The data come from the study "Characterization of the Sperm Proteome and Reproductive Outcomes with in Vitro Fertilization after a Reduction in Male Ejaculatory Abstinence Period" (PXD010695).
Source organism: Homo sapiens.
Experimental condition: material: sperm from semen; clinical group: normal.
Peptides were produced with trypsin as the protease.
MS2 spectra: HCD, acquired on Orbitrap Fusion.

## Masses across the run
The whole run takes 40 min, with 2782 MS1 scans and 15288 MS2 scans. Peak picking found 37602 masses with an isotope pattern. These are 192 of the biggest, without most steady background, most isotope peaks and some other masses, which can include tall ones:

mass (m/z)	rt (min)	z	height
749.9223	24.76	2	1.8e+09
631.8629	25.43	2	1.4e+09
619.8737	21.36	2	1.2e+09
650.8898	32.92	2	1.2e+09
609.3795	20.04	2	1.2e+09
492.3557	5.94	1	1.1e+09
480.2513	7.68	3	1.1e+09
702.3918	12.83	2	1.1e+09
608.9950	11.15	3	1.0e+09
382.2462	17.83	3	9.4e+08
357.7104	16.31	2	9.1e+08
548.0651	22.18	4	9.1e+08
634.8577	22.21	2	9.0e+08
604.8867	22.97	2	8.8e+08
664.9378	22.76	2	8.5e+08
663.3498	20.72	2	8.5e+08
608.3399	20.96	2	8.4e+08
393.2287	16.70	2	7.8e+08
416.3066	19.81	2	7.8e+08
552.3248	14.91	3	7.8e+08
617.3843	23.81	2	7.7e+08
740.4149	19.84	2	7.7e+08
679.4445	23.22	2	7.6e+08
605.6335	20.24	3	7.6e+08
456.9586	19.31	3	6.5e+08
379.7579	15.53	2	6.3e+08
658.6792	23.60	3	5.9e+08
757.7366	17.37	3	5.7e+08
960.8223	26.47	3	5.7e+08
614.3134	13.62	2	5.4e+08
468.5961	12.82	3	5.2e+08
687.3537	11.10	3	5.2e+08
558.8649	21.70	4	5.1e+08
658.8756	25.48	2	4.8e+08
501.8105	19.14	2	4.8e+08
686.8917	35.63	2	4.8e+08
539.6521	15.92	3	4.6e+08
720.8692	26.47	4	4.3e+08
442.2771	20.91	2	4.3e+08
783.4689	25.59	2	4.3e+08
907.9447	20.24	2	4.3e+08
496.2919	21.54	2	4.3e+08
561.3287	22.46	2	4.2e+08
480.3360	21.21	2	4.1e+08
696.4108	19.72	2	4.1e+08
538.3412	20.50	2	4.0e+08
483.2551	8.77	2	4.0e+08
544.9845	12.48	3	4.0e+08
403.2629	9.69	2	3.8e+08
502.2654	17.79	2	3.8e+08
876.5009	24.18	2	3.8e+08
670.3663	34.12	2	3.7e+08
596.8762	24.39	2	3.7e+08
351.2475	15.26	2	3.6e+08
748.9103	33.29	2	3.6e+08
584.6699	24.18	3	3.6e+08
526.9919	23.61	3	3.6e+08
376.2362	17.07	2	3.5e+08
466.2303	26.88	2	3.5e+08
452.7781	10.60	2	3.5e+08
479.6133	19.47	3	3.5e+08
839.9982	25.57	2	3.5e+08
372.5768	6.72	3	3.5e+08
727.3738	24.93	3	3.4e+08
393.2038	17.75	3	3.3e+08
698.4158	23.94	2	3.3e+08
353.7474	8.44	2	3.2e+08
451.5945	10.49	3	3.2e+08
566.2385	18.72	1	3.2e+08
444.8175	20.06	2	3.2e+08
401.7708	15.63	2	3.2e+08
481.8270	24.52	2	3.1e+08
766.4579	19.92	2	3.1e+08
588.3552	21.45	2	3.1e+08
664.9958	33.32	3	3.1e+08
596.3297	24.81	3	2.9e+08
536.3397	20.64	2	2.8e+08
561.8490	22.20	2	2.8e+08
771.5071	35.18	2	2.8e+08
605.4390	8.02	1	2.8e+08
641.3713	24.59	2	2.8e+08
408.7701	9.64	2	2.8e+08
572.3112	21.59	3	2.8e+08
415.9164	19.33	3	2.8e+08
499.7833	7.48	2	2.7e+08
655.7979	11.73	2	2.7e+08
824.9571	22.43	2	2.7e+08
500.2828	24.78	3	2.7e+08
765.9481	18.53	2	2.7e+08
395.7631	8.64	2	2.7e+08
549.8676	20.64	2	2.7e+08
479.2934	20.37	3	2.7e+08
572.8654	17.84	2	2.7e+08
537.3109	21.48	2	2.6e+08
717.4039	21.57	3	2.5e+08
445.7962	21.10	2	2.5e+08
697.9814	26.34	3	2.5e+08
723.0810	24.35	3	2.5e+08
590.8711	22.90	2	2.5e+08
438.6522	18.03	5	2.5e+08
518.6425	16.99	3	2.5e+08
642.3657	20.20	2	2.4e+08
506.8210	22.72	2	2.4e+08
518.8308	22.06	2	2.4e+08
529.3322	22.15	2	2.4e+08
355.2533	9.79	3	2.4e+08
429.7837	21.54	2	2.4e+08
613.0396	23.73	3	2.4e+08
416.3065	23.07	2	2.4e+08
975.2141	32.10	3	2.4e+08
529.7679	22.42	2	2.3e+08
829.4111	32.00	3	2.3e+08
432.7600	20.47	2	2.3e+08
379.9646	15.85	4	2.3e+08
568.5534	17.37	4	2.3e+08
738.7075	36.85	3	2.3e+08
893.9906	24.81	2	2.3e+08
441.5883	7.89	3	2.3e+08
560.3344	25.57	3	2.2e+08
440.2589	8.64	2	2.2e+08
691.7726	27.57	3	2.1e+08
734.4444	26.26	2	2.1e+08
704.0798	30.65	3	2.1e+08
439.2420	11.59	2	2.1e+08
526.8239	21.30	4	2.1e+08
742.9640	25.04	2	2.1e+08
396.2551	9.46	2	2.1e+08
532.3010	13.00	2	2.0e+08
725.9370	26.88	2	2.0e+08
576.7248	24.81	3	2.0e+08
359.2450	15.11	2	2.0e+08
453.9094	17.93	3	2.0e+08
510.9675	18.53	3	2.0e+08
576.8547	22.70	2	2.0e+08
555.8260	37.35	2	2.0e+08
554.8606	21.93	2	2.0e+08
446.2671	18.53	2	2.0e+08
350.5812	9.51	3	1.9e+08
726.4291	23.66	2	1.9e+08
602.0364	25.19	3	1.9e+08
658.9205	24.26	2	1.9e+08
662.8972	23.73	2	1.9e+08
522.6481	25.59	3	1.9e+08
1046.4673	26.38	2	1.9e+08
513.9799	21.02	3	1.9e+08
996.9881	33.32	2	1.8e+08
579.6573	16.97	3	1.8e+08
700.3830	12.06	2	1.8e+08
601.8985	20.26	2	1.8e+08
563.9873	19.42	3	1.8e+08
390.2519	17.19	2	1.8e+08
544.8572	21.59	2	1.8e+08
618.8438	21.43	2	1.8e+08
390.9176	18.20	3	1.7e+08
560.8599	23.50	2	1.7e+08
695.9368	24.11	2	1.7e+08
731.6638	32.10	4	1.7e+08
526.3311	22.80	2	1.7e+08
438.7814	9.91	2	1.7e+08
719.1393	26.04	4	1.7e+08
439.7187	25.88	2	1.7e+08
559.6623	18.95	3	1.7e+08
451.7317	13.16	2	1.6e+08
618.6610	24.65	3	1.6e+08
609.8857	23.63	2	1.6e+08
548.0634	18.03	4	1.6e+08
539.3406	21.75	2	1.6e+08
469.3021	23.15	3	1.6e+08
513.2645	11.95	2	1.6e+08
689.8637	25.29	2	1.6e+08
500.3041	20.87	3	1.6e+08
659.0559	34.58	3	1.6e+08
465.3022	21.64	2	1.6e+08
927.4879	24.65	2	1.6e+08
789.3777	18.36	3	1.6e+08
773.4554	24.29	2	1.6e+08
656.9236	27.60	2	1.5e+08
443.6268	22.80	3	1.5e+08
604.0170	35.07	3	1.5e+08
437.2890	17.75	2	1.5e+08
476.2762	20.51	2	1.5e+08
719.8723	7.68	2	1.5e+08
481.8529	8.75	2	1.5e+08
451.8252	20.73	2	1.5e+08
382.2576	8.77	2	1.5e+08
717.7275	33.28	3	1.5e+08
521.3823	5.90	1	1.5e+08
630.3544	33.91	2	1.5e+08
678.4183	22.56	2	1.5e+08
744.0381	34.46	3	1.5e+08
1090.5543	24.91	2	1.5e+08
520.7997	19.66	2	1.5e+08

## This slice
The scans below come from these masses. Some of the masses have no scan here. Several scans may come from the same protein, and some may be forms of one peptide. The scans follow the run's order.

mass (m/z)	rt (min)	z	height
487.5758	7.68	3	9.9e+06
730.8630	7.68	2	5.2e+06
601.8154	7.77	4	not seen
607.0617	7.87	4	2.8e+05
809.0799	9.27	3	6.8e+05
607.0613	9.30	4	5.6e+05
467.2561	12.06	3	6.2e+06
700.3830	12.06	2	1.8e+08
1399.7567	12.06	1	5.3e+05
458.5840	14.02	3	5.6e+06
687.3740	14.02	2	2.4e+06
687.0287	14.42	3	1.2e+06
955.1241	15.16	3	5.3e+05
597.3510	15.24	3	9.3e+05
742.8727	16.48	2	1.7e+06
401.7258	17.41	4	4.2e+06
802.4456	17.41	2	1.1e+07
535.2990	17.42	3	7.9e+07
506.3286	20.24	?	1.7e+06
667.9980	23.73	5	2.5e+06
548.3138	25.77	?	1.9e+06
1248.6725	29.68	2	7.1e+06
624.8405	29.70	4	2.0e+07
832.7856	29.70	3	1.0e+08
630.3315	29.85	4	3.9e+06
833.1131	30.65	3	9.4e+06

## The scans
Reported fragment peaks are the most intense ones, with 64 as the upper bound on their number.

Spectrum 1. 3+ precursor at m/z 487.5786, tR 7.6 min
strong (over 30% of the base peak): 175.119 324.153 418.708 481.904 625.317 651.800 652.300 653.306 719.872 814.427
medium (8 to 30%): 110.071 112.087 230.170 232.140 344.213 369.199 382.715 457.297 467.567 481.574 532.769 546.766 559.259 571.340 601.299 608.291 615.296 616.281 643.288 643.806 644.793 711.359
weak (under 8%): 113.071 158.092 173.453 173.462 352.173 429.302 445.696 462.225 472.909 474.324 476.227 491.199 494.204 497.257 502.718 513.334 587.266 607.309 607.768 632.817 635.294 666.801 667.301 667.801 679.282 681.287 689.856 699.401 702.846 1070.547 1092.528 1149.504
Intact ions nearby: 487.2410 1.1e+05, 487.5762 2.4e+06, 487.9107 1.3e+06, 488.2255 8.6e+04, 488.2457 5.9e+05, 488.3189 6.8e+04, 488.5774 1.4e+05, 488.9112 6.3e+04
Best candidate: (tmt)-NLNQDQQHGR plus a sodium ion in place of a proton (+21.982 Da), site not determined, probability 90%
Source protein: Semenogelin-1 (SEMG1, P04279)
Interpreted peaks:
110.071	immonium H
112.087	immonium R-17
158.092	y1-17
175.119	y1
230.170	tag ion
232.140	y2
344.213	b1
352.173	y3-17
369.199	y3
429.302	a2
445.696	y7(2+)
457.297	b2
481.574	prec-18(3+)
481.904	prec-17(3+)
494.204	y8-17(2+)
497.257	y4
502.718	y8(2+)
559.259	y9(2+)
571.340	b3
608.291	y5-17
615.296	b8(2+)
625.317	y5
635.294	b9-17(2+)
643.806	b9(2+)
699.401	b4
1092.528	b7

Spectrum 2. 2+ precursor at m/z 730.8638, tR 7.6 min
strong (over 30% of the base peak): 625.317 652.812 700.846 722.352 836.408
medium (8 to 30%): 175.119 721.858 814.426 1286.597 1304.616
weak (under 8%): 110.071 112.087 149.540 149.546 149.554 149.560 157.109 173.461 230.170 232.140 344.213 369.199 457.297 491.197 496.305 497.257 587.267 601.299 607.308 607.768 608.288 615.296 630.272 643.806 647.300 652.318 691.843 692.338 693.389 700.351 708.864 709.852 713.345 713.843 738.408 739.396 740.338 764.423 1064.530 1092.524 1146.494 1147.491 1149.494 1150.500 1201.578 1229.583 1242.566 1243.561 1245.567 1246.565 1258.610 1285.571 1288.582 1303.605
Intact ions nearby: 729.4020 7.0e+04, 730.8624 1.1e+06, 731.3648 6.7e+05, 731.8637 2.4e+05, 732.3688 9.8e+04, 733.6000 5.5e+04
The same neutral mass as scan 1, in a different charge state and at about the same time. Shared peaks include that scan's b7, b8(2+), b9(2+), y1, y2, y3, y4 and y5.
Best candidate: (tmt)-NLNQDQQHGR + a sodium ion in place of a proton (+21.982 Da) (site open), probability 90%
Source protein: Semenogelin-1 (SEMG1, P04279)
Interpreted peaks:
110.071	immonium H
112.087	immonium R-17
157.109	y1-18
175.119	y1
230.170	tag ion
232.140	y2
344.213	b1
369.199	y3
457.297	b2
497.257	y4
608.288	y5-17
615.296	b8(2+)
625.317	y5
643.806	b9(2+)
721.858	prec-18(2+)
722.352	prec-17(2+)
836.408	b5
1064.530	a7
1092.524	b7
1229.583	b8
1258.610	a9
1286.597	b9

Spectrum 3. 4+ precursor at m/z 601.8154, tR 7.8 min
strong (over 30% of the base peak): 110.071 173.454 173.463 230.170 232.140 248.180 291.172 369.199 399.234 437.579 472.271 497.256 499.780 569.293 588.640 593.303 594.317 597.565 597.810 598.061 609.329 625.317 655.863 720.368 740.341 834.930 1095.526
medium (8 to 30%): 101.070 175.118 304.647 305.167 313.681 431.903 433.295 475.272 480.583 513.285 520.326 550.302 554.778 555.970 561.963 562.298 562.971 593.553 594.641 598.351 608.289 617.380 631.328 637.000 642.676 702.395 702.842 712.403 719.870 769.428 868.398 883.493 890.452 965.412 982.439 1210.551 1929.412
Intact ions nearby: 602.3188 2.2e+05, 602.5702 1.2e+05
Compared with scan 1, this peptide measures about 943.52 Da heavier. The peaks in common include scan 1's y1, y2, y3, y4 and y5.
Best candidate: (tmt)-NQHQTK(tmt)NLNQDQQHGR, probability 90%
Source protein: Semenogelin-1 (SEMG1, P04279)
Interpreted peaks:
101.070	immonium Q
110.071	immonium H
175.118	y1
230.170	tag ion
232.140	y2
304.647	y5-17(2+)
305.167	b3(2+)
369.199	y3
399.234	b6(3+)
472.271	b2
497.256	y4
597.565	prec-17(4+)
597.810	prec-17(4+) isotope
598.061	prec-17(4+) 2nd isotope
598.351	b6(2+)
608.289	y5-17
609.329	b3
625.317	y5
720.368	b4-17
740.341	y6
868.398	y7
965.412	y8-17
982.439	y8
1095.526	y9

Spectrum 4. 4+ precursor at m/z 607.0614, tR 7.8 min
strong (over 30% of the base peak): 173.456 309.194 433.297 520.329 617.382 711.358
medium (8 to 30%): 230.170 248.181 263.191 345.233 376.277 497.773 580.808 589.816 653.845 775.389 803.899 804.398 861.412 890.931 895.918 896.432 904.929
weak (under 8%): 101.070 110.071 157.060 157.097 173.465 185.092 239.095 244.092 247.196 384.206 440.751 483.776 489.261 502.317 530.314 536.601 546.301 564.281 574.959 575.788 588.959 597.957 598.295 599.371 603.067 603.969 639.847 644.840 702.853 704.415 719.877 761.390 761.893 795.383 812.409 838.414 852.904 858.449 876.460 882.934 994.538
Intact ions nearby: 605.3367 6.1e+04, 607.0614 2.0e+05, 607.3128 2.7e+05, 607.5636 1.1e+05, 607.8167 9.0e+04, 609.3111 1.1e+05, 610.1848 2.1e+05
Best candidate: (tmt)-AHRGTQNPSQDQGN(deam)SPSGK(tmt), probability 98%
Source protein: Semenogelin-1 (SEMG1, P04279)
Interpreted peaks:
101.070	immonium Q
110.071	immonium H
157.097	int. PS-28
185.092	int. PS
230.170	tag ion
244.092	int. QD
309.194	y4(2+)
376.277	y1
433.297	y2
440.751	b6(2+)
489.261	b7-17(2+)
497.773	b7(2+)
502.317	y3-18
520.329	y3
546.301	b8(2+)
580.808	b9-18(2+)
589.816	b9(2+)
599.371	y4-18
617.382	y4
644.840	b10-18(2+)
653.845	b10(2+)
704.415	y5
711.358	b11(2+)
775.389	b12(2+)
795.383	b13-17(2+)
803.899	b13(2+)
804.398	b13(2+) isotope
852.904	b14-17(2+)
858.449	y7-18
861.412	b14(2+)
876.460	y7
895.918	b15-18(2+)
904.929	b15(2+)
994.538	b7

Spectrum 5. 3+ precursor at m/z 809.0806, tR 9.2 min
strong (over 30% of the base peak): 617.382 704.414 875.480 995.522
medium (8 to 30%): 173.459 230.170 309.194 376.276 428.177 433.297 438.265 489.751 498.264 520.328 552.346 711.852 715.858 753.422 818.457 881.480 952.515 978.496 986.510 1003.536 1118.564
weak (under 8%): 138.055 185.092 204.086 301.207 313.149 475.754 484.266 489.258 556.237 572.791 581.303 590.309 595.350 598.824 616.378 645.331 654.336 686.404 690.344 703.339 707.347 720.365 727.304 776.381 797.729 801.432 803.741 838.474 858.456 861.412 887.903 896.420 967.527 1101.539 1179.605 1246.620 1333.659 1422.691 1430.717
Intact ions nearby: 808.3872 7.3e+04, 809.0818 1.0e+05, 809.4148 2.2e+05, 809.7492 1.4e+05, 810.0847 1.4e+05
Same neutral mass as scan 4, in a different charge state. A modification may sit on another residue here, which would move the fragments between the two sites. Recurring here: scan 4's b14(2+), y1, y2, y3, y4, y4(2+) and y5.
Best candidate: (tmt)-AHR(cit)GTQNPSQDQGNSPSGK(tmt), probability 90%
Source protein: Semenogelin-1 (SEMG1, P04279)
Interpreted peaks:
185.092	int. PS
230.170	tag ion
301.207	b1
309.194	y4(2+)
313.149	int. PSQ
376.276	y1
428.177	int. PSQD
433.297	y2
438.265	b2
489.258	b7-18(2+)
489.751	b7-17(2+)
498.264	b7(2+)
520.328	y3
556.237	int. PSQDQ
581.303	b9-18(2+)
590.309	b9(2+)
595.350	b3
617.382	y4
645.331	b10-18(2+)
654.336	b10(2+)
686.404	y5-18
703.339	b11-17(2+)
704.414	y5
707.347	y12-17(2+)
711.852	b11(2+)
715.858	y12(2+)
753.422	b5
801.432	y6-17
818.457	y6
858.456	y7-17
861.412	b14(2+)
875.480	y7
881.480	b6
896.420	b15-17(2+)
967.527	a7
978.496	b7-17
986.510	y8-17
995.522	b7
1003.536	y8
1101.539	y9-17
1118.564	y9
1179.605	b9
1246.620	y10
1333.659	y11
1422.691	b11
1430.717	y12

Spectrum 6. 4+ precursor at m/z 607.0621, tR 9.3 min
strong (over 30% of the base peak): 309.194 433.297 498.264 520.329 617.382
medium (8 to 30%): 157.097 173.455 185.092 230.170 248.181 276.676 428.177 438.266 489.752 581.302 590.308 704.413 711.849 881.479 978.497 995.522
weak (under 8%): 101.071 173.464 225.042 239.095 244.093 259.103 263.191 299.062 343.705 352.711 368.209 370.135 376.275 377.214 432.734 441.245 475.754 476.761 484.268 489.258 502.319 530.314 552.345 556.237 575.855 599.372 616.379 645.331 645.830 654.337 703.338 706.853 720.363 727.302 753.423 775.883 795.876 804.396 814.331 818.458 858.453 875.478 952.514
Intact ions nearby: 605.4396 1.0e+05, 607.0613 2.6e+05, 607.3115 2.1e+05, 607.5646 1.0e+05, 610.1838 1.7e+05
The same neutral mass as scan 5, at another charge and at about the same time. Recurring here: scan 5's y1, y2, y3, y4, y4(2+), y5, y6 and y7.
Best candidate: (tmt)-AHR(cit)GTQNPSQDQGNSPSGK(tmt), probability 85%
Source protein: Semenogelin-1 (SEMG1, P04279)
Interpreted peaks:
101.071	immonium Q
157.097	int. PS-28
185.092	int. PS
230.170	tag ion
244.093	int. QD
259.103	int. GNS
309.194	y4(2+)
343.705	y5-18(2+)
352.711	y5(2+)
368.209	b5-18(2+)
376.275	y1
377.214	b5(2+)
428.177	int. PSQD
432.734	b6-17(2+)
433.297	y2
438.266	b2
441.245	b6(2+)
489.258	b7-18(2+)
489.752	b7-17(2+)
498.264	b7(2+)
502.319	y3-18
520.329	y3
556.237	int. PSQDQ
581.302	b9-18(2+)
590.308	b9(2+)
599.372	y4-18
617.382	y4
645.331	b10-18(2+)
645.830	b10-18(2+) isotope
654.337	b10(2+)
703.338	b11-17(2+)
704.413	y5
706.853	y12-18(2+)
711.849	b11(2+)
753.423	b5
775.883	b12(2+)
795.876	b13-17(2+)
804.396	b13(2+)
818.458	y6
858.453	y7-17
875.478	y7
881.479	b6
978.497	b7-17
995.522	b7

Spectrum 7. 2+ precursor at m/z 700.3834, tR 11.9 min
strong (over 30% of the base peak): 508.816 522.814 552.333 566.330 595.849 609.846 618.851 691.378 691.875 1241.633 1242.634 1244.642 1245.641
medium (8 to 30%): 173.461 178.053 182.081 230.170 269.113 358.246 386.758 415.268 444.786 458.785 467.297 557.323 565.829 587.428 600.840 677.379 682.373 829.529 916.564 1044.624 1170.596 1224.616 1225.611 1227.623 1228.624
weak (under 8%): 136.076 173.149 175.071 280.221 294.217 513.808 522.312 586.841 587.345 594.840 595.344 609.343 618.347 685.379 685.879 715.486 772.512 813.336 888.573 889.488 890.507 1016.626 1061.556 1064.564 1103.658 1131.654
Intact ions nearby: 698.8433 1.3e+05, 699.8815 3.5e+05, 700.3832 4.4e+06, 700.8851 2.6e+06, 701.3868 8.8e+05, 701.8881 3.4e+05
Best candidate: (tmt)-K(tmt)QGGSQSSY, probability 99%
Source protein: Semenogelin-1 (SEMG1, P04279)
Interpreted peaks:
136.076	immonium Y
175.071	int. SS
182.081	y1
230.170	tag ion
269.113	y2
415.268	b4(2+)
458.785	b5(2+)
513.808	b6-18(2+)
522.814	b6(2+)
557.323	b7-18(2+)
566.330	b7(2+)
587.428	b1
600.840	b8-18(2+)
609.846	b8(2+)
691.378	prec-18(2+)
691.875	prec-17(2+)
715.486	b2
772.512	b3
813.336	y8
829.529	b4
888.573	a5
916.564	b5
1016.626	a6
1044.624	b6
1103.658	a7
1131.654	b7

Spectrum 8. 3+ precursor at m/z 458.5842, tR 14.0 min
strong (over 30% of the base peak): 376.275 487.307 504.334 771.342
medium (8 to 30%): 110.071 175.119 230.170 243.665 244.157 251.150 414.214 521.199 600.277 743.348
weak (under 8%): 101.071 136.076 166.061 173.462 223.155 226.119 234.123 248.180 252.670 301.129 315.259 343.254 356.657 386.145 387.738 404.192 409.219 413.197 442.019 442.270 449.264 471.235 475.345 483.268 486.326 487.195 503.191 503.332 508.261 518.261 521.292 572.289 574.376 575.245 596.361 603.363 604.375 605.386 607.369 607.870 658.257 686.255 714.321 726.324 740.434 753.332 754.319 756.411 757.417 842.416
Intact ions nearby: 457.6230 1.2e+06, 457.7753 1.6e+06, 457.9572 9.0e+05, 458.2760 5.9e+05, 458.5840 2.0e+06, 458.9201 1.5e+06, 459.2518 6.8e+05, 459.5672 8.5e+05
Best candidate: LHYGENGVQK(tmt), probability 99%
Source protein: Semenogelin-1 (SEMG1, P04279)
Interpreted peaks:
101.071	immonium Q
110.071	immonium H
136.076	immonium Y
223.155	a2
230.170	tag ion
244.157	y2-17(2+)
251.150	b2
252.670	y2(2+)
301.129	int. HY
376.275	y1
387.738	y5(2+)
414.214	b3
471.235	b4
486.326	y2-18
487.195	int. HYGE
487.307	y2-17
504.334	y2
600.277	b5
714.321	b6
743.348	a7
753.332	b7-18
754.319	b7-17
771.342	b7

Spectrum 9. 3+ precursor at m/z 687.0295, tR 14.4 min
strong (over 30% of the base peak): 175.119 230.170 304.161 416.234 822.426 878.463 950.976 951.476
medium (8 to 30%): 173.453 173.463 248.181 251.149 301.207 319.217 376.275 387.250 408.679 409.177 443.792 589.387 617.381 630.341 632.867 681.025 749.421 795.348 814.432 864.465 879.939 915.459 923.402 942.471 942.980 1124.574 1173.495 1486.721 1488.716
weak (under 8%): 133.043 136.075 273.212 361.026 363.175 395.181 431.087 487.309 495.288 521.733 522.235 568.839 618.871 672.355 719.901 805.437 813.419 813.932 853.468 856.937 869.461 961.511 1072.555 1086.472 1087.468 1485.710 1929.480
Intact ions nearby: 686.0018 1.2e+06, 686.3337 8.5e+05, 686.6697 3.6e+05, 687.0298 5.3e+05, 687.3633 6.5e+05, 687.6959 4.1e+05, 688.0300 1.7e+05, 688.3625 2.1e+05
Best candidate: (tmt)-AN(deam)K(tmt)ISYQSSSTEER, probability 99%
Source protein: Semenogelin-1 (SEMG1, P04279)
Interpreted peaks:
136.075	immonium Y
175.119	y1
230.170	tag ion
273.212	a1
301.207	b1
304.161	y2
387.250	b3(2+)
416.234	b2
443.792	b4(2+)
487.309	b5(2+)
568.839	b6(2+)
632.867	b7(2+)
681.025	prec-18(3+)
719.901	b9(2+)
795.348	y7
813.419	y12-18(2+)
822.426	y12(2+)
869.461	b12-18(2+)
878.463	b12(2+)
879.939	y13(2+)
923.402	y8
942.980	b13(2+)
1086.472	y9
1087.468	y9 isotope
1173.495	y10

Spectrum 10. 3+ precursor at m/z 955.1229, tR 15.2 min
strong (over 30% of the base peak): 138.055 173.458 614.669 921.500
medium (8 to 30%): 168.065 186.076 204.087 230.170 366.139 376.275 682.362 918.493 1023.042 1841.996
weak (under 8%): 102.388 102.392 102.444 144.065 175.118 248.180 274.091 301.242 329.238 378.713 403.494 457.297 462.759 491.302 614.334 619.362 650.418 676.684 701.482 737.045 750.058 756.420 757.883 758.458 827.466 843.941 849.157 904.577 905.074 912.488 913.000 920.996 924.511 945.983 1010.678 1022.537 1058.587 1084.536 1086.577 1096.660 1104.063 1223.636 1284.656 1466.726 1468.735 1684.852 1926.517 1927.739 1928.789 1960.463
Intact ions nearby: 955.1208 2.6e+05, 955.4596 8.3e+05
Best candidate: (tmt)-VQTSLC(cam)PAHQDK(tmt) and O-linked sugar of composition HexNAc2Hex2NeuAc1 (+1021.360 Da), position not fixed by the fragments, probability 90%
Source protein: Semenogelin-1 (SEMG1, P04279)
Interpreted peaks:
138.055	HexNAc fragment
144.065	HexNAc fragment
168.065	HexNAc-2H2O
186.076	HexNAc-H2O
204.087	HexNAc
230.170	tag ion
274.091	NeuAc-H2O
301.242	a1
329.238	b1
366.139	HexHexNAc
376.275	y1
378.713	y4(2+)
457.297	b2
462.759	y6(2+)
491.302	y2
614.669	Y0(3+)
619.362	y3
682.362	Y1(3+)
756.420	y4
758.458	b5
918.493	b6
921.500	Y0(2+)
924.511	y6
1023.042	Y1(2+)
1058.587	a8
1084.536	y7
1086.577	b8
1223.636	b9
1284.656	y9
1466.726	b11
1841.996	Y0

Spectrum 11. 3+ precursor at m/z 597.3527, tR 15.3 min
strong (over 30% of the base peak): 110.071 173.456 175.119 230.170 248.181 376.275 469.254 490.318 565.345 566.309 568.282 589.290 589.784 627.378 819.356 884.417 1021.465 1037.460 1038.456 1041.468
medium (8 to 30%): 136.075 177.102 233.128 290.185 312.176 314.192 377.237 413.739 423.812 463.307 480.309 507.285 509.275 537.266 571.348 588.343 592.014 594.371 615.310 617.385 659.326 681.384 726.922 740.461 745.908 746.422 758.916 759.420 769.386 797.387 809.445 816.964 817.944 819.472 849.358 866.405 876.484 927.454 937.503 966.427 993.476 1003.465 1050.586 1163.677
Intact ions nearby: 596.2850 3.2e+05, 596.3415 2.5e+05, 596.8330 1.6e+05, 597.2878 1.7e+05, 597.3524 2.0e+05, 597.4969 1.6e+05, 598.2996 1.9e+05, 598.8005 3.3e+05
Best candidate: (tmt)-HLGGSQQLLHNK(tmt), probability 99%
Source protein: Semenogelin-1 (SEMG1, P04279)
Interpreted peaks:
110.071	immonium H
230.170	tag ion
314.192	y3(2+)
376.275	y1
469.254	b7(2+)
480.309	b2
490.318	y2
627.378	y3
681.384	b5
740.461	y4
809.445	b6
937.503	b7
1050.586	b8
1163.677	b9
Likely co-fragmented peptide: (tmt)-FC(cam)PYSHR (2+, m/z 598.30): y1 175.119, y2 312.176, b2 537.266, y5 659.326, b4 797.387, y6 819.356, b5 884.417

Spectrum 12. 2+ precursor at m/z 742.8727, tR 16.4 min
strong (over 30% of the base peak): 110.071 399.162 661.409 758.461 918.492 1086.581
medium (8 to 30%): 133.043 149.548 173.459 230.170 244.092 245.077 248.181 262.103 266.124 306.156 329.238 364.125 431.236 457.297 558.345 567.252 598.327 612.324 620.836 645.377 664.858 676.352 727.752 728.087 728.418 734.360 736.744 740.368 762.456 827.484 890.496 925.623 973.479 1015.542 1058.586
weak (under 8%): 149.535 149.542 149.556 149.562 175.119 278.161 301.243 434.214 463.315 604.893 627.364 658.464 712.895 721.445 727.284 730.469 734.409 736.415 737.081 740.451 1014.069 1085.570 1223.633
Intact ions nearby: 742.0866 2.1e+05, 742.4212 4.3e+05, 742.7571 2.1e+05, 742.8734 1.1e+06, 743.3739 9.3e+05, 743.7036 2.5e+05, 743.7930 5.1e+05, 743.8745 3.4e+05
Best candidate: (tmt)-VQTSLC(cam)PAHQD, probability 99%
Source protein: Semenogelin-1 (SEMG1, P04279)
Interpreted peaks:
110.071	immonium H
133.043	immonium C(cam)
230.170	tag ion
244.092	y2-18
245.077	y2-17
262.103	y2
266.124	int. HQ
301.243	a1
306.156	int. PAH
329.238	b1
399.162	y3
434.214	int. PAHQ
457.297	b2
558.345	b3
567.252	y5
612.324	b9(2+)
627.364	b4-18
645.377	b4
676.352	b10(2+)
727.284	y6
730.469	a5
734.360	prec-17(2+)
740.451	b5-18
758.461	b5
890.496	a6
918.492	b6
1015.542	b7
1058.586	a8
1086.581	b8
1223.633	b9

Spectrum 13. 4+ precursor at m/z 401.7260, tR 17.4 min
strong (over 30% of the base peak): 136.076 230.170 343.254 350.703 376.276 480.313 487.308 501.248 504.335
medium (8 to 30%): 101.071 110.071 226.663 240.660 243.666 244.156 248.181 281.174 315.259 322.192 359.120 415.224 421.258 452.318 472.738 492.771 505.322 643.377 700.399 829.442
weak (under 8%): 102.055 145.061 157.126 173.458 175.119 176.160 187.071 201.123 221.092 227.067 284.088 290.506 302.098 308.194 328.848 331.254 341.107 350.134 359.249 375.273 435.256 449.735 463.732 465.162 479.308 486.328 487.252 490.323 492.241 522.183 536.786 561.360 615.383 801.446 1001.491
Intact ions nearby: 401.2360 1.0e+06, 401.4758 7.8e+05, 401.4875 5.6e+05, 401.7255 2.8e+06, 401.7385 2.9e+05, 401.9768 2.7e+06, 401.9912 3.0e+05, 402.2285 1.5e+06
Relative to scan 8, this peptide measures about 230.14 Da heavier. Shared peaks include that scan's y1 and y2. Shifted by that mass: that scan's b7 to 1001.491.
Best candidate: (tmt)-LHYGEN(deam)GVQK(tmt), probability 98%
Source protein: Semenogelin-1 (SEMG1, P04279)
Interpreted peaks:
101.071	immonium Q
102.055	immonium E
110.071	immonium H
136.076	immonium Y
187.071	int. GE
221.092	int. YG
230.170	tag ion
240.660	b2(2+)
244.156	y2-17(2+)
284.088	int. GEN(deam)-18
302.098	int. GEN(deam)
315.259	a1
322.192	b3(2+)
343.254	b1
350.134	int. YGE
350.703	b4(2+)
359.120	int. GEN(deam)G
359.249	y1-17
376.276	y1
415.224	b5(2+)
452.318	a2
463.732	b6-18(2+)
465.162	int. YGEN(deam)
472.738	b6(2+)
480.313	b2
487.308	y2-17
492.241	b7-18(2+)
501.248	b7(2+)
504.335	y2
615.383	a3
643.377	b3
700.399	b4
801.446	a5
829.442	b5
1001.491	b7

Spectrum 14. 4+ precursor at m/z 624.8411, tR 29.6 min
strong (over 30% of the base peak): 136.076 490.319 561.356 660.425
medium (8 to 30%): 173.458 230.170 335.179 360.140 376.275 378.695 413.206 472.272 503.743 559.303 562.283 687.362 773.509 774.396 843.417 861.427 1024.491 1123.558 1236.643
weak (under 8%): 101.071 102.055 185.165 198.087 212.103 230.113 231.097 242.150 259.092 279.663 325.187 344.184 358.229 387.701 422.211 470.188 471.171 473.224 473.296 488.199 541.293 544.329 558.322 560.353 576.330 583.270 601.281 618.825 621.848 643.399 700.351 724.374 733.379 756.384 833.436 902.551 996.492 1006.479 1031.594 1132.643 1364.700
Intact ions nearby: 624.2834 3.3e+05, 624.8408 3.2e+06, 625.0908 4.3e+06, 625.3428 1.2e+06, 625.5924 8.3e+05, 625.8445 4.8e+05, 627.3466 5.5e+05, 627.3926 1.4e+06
Best candidate: (tmt)-QGGSQSSYVLQTEELVANK(tmt), probability 99%
Source protein: Semenogelin-1 (SEMG1, P04279)
Interpreted peaks:
101.071	immonium Q
102.055	immonium E
136.076	immonium Y
212.103	int. QT-18
230.113	int. QT
230.170	tag ion
231.097	int. TE
242.150	int. LQ
259.092	int. EE
358.229	b1
360.140	int. TEE
376.275	y1
472.272	b3
473.224	int. TEEL
473.296	y2-17
488.199	int. QTEE
490.319	y2
541.293	b4-18
544.329	y3-17
559.303	b4
561.356	y3
621.848	y9-18(2+)
643.399	y4-17
660.425	y4
687.362	b5
756.384	b6-18
773.509	y5
774.396	b6
833.436	a7
843.417	b7-18
861.427	b7
902.551	y6
996.492	a8
1006.479	b8-18
1024.491	b8
1031.594	y7
1123.558	b9
1132.643	y8
1236.643	b10
1364.700	b11

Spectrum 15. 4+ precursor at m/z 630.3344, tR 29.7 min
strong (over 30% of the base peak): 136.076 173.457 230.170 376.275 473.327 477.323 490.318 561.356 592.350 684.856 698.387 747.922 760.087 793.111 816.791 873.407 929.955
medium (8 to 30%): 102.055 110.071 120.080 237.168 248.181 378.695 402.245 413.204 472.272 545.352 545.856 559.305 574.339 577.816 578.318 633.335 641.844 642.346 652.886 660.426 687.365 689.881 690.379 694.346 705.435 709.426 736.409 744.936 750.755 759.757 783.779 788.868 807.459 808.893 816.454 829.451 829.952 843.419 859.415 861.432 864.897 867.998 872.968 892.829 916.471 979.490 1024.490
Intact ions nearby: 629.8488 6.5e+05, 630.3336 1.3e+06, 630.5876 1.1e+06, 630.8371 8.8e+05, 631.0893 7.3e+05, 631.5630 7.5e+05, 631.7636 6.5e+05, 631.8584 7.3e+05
Relative to scan 14, this peptide measures about 21.97 Da heavier. The peaks in common include that scan's b4, b5, b7, b8, y1, y2, y3 and y4.
Best candidate: (tmt)-QGGSQSSYVLQTEELVANK(tmt) + a sodium ion in place of a proton (+21.982 Da) (site open), probability 90%
Source protein: Semenogelin-1 (SEMG1, P04279)
Interpreted peaks:
102.055	immonium E
136.076	immonium Y
230.170	tag ion
376.275	y1
472.272	b3
490.318	y2
559.305	b4
561.356	y3
577.816	y8(2+)
578.318	y8(2+) isotope
633.335	y9-17(2+)
641.844	y9(2+)
642.346	y9(2+) isotope
660.426	y4
687.365	b5
698.387	y10(2+)
747.922	y11(2+)
829.451	y12(2+)
829.952	y12(2+) isotope
843.419	b7-18
861.432	b7
872.968	y13(2+)
1024.490	b8

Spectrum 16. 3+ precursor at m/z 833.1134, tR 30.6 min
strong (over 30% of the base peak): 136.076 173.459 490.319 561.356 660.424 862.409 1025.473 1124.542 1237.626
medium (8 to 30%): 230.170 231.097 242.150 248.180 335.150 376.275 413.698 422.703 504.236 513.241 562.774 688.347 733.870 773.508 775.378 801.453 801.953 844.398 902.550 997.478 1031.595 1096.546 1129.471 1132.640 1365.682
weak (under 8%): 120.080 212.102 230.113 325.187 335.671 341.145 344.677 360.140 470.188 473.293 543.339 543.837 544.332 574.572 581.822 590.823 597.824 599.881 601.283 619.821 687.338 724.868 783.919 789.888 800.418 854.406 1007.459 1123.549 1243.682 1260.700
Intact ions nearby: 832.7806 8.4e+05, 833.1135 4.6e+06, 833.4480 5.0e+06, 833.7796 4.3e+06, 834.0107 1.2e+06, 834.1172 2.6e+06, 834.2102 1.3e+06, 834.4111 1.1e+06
Compared with scan 14, the neutral mass is about 0.98 Da heavier. The peaks in common include scan 14's y1, y2, y3, y4, y5, y6, y7 and y8. Moved by the same mass: scan 14's b5 to 688.347, b6 to 775.378, b7 to 862.409, b8 to 1025.473, b9 to 1124.542.
Best candidate: (tmt)-QGGSQ(deam)SSYVLQTEELVANK(tmt), probability 50%; alternatively (tmt)-Q(deam)GGSQSSYVLQTEELVANK(tmt), probability 45%
Positional isomers that this scan does not fully resolve.
Source protein: Semenogelin-1 (SEMG1, P04279)
Interpreted peaks (top candidate):
136.076	immonium Y
212.102	int. QT-18
230.113	int. QT
230.170	tag ion
231.097	int. TE
242.150	int. LQ
360.140	int. TEE
376.275	y1
473.293	y2-17
490.319	y2
544.332	y3-17
561.356	y3
660.424	y4
688.347	b5
773.508	y5
775.378	b6
844.398	b7-18
862.409	b7
902.550	y6
997.478	a8
1007.459	b8-18
1025.473	b8
1031.595	y7
1096.546	a9
1124.542	b9
1132.640	y8
1237.626	b10
1243.682	y9-17
1260.700	y9
1365.682	b11

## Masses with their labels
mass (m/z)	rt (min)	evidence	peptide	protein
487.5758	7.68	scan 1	(tmt)-NLNQDQQHGR, carrying a sodium ion in place of a proton (+21.982 Da) at an undetermined site	SEMG1
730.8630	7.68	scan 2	(tmt)-NLNQDQQHGR, carrying a sodium ion in place of a proton (+21.982 Da) at an undetermined site	SEMG1
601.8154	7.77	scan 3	(tmt)-NQHQTK(tmt)NLNQDQQHGR	SEMG1
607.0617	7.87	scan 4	(tmt)-AHRGTQNPSQDQGN(deam)SPSGK(tmt)	SEMG1
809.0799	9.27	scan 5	(tmt)-AHR(cit)GTQNPSQDQGNSPSGK(tmt)	SEMG1
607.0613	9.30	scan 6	(tmt)-AHR(cit)GTQNPSQDQGNSPSGK(tmt)	SEMG1
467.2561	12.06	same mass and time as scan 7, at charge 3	(tmt)-K(tmt)QGGSQSSY	SEMG1
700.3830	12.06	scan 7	(tmt)-K(tmt)QGGSQSSY	SEMG1
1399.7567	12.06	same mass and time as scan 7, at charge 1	(tmt)-K(tmt)QGGSQSSY	SEMG1
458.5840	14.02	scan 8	LHYGENGVQK(tmt)	SEMG1
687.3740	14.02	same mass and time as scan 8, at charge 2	LHYGENGVQK(tmt)	SEMG1
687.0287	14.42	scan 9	(tmt)-AN(deam)K(tmt)ISYQSSSTEER	SEMG1
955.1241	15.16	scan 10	(tmt)-VQTSLC(cam)PAHQDK(tmt) and O-linked sugar of composition HexNAc2Hex2NeuAc1 (+1021.360 Da), position not fixed by the fragments	SEMG1
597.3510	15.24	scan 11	(tmt)-HLGGSQQLLHNK(tmt)	SEMG1
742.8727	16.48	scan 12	(tmt)-VQTSLC(cam)PAHQD	SEMG1
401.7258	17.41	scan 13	(tmt)-LHYGEN(deam)GVQK(tmt)	SEMG1
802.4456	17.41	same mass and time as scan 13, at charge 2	(tmt)-LHYGEN(deam)GVQK(tmt)	SEMG1
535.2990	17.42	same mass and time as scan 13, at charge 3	(tmt)-LHYGEN(deam)GVQK(tmt)	SEMG1
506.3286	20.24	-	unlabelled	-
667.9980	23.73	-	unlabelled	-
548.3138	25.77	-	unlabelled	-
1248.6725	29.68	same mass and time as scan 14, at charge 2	(tmt)-QGGSQSSYVLQTEELVANK(tmt)	SEMG1
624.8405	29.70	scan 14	(tmt)-QGGSQSSYVLQTEELVANK(tmt)	SEMG1
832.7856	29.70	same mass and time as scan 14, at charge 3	(tmt)-QGGSQSSYVLQTEELVANK(tmt)	SEMG1
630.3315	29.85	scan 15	(tmt)-QGGSQSSYVLQTEELVANK(tmt) and a sodium ion in place of a proton (+21.982 Da), position not fixed by the fragments	SEMG1
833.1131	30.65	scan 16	(tmt)-QGGSQ(deam)SSYVLQTEELVANK(tmt) (site uncertain)	SEMG1

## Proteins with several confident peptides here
- Scans 1, 2, 3, 4, 5, 6, 7, 8, 9, 10, 11, 12, 13, 14, 15 and 16: 10 peptides of Semenogelin-1 (SEMG1, P04279). These scans cover residues 99-110, 135-153, 186-205, 234-245, 266-281, 283-296 and 298-307 of its 462 residues.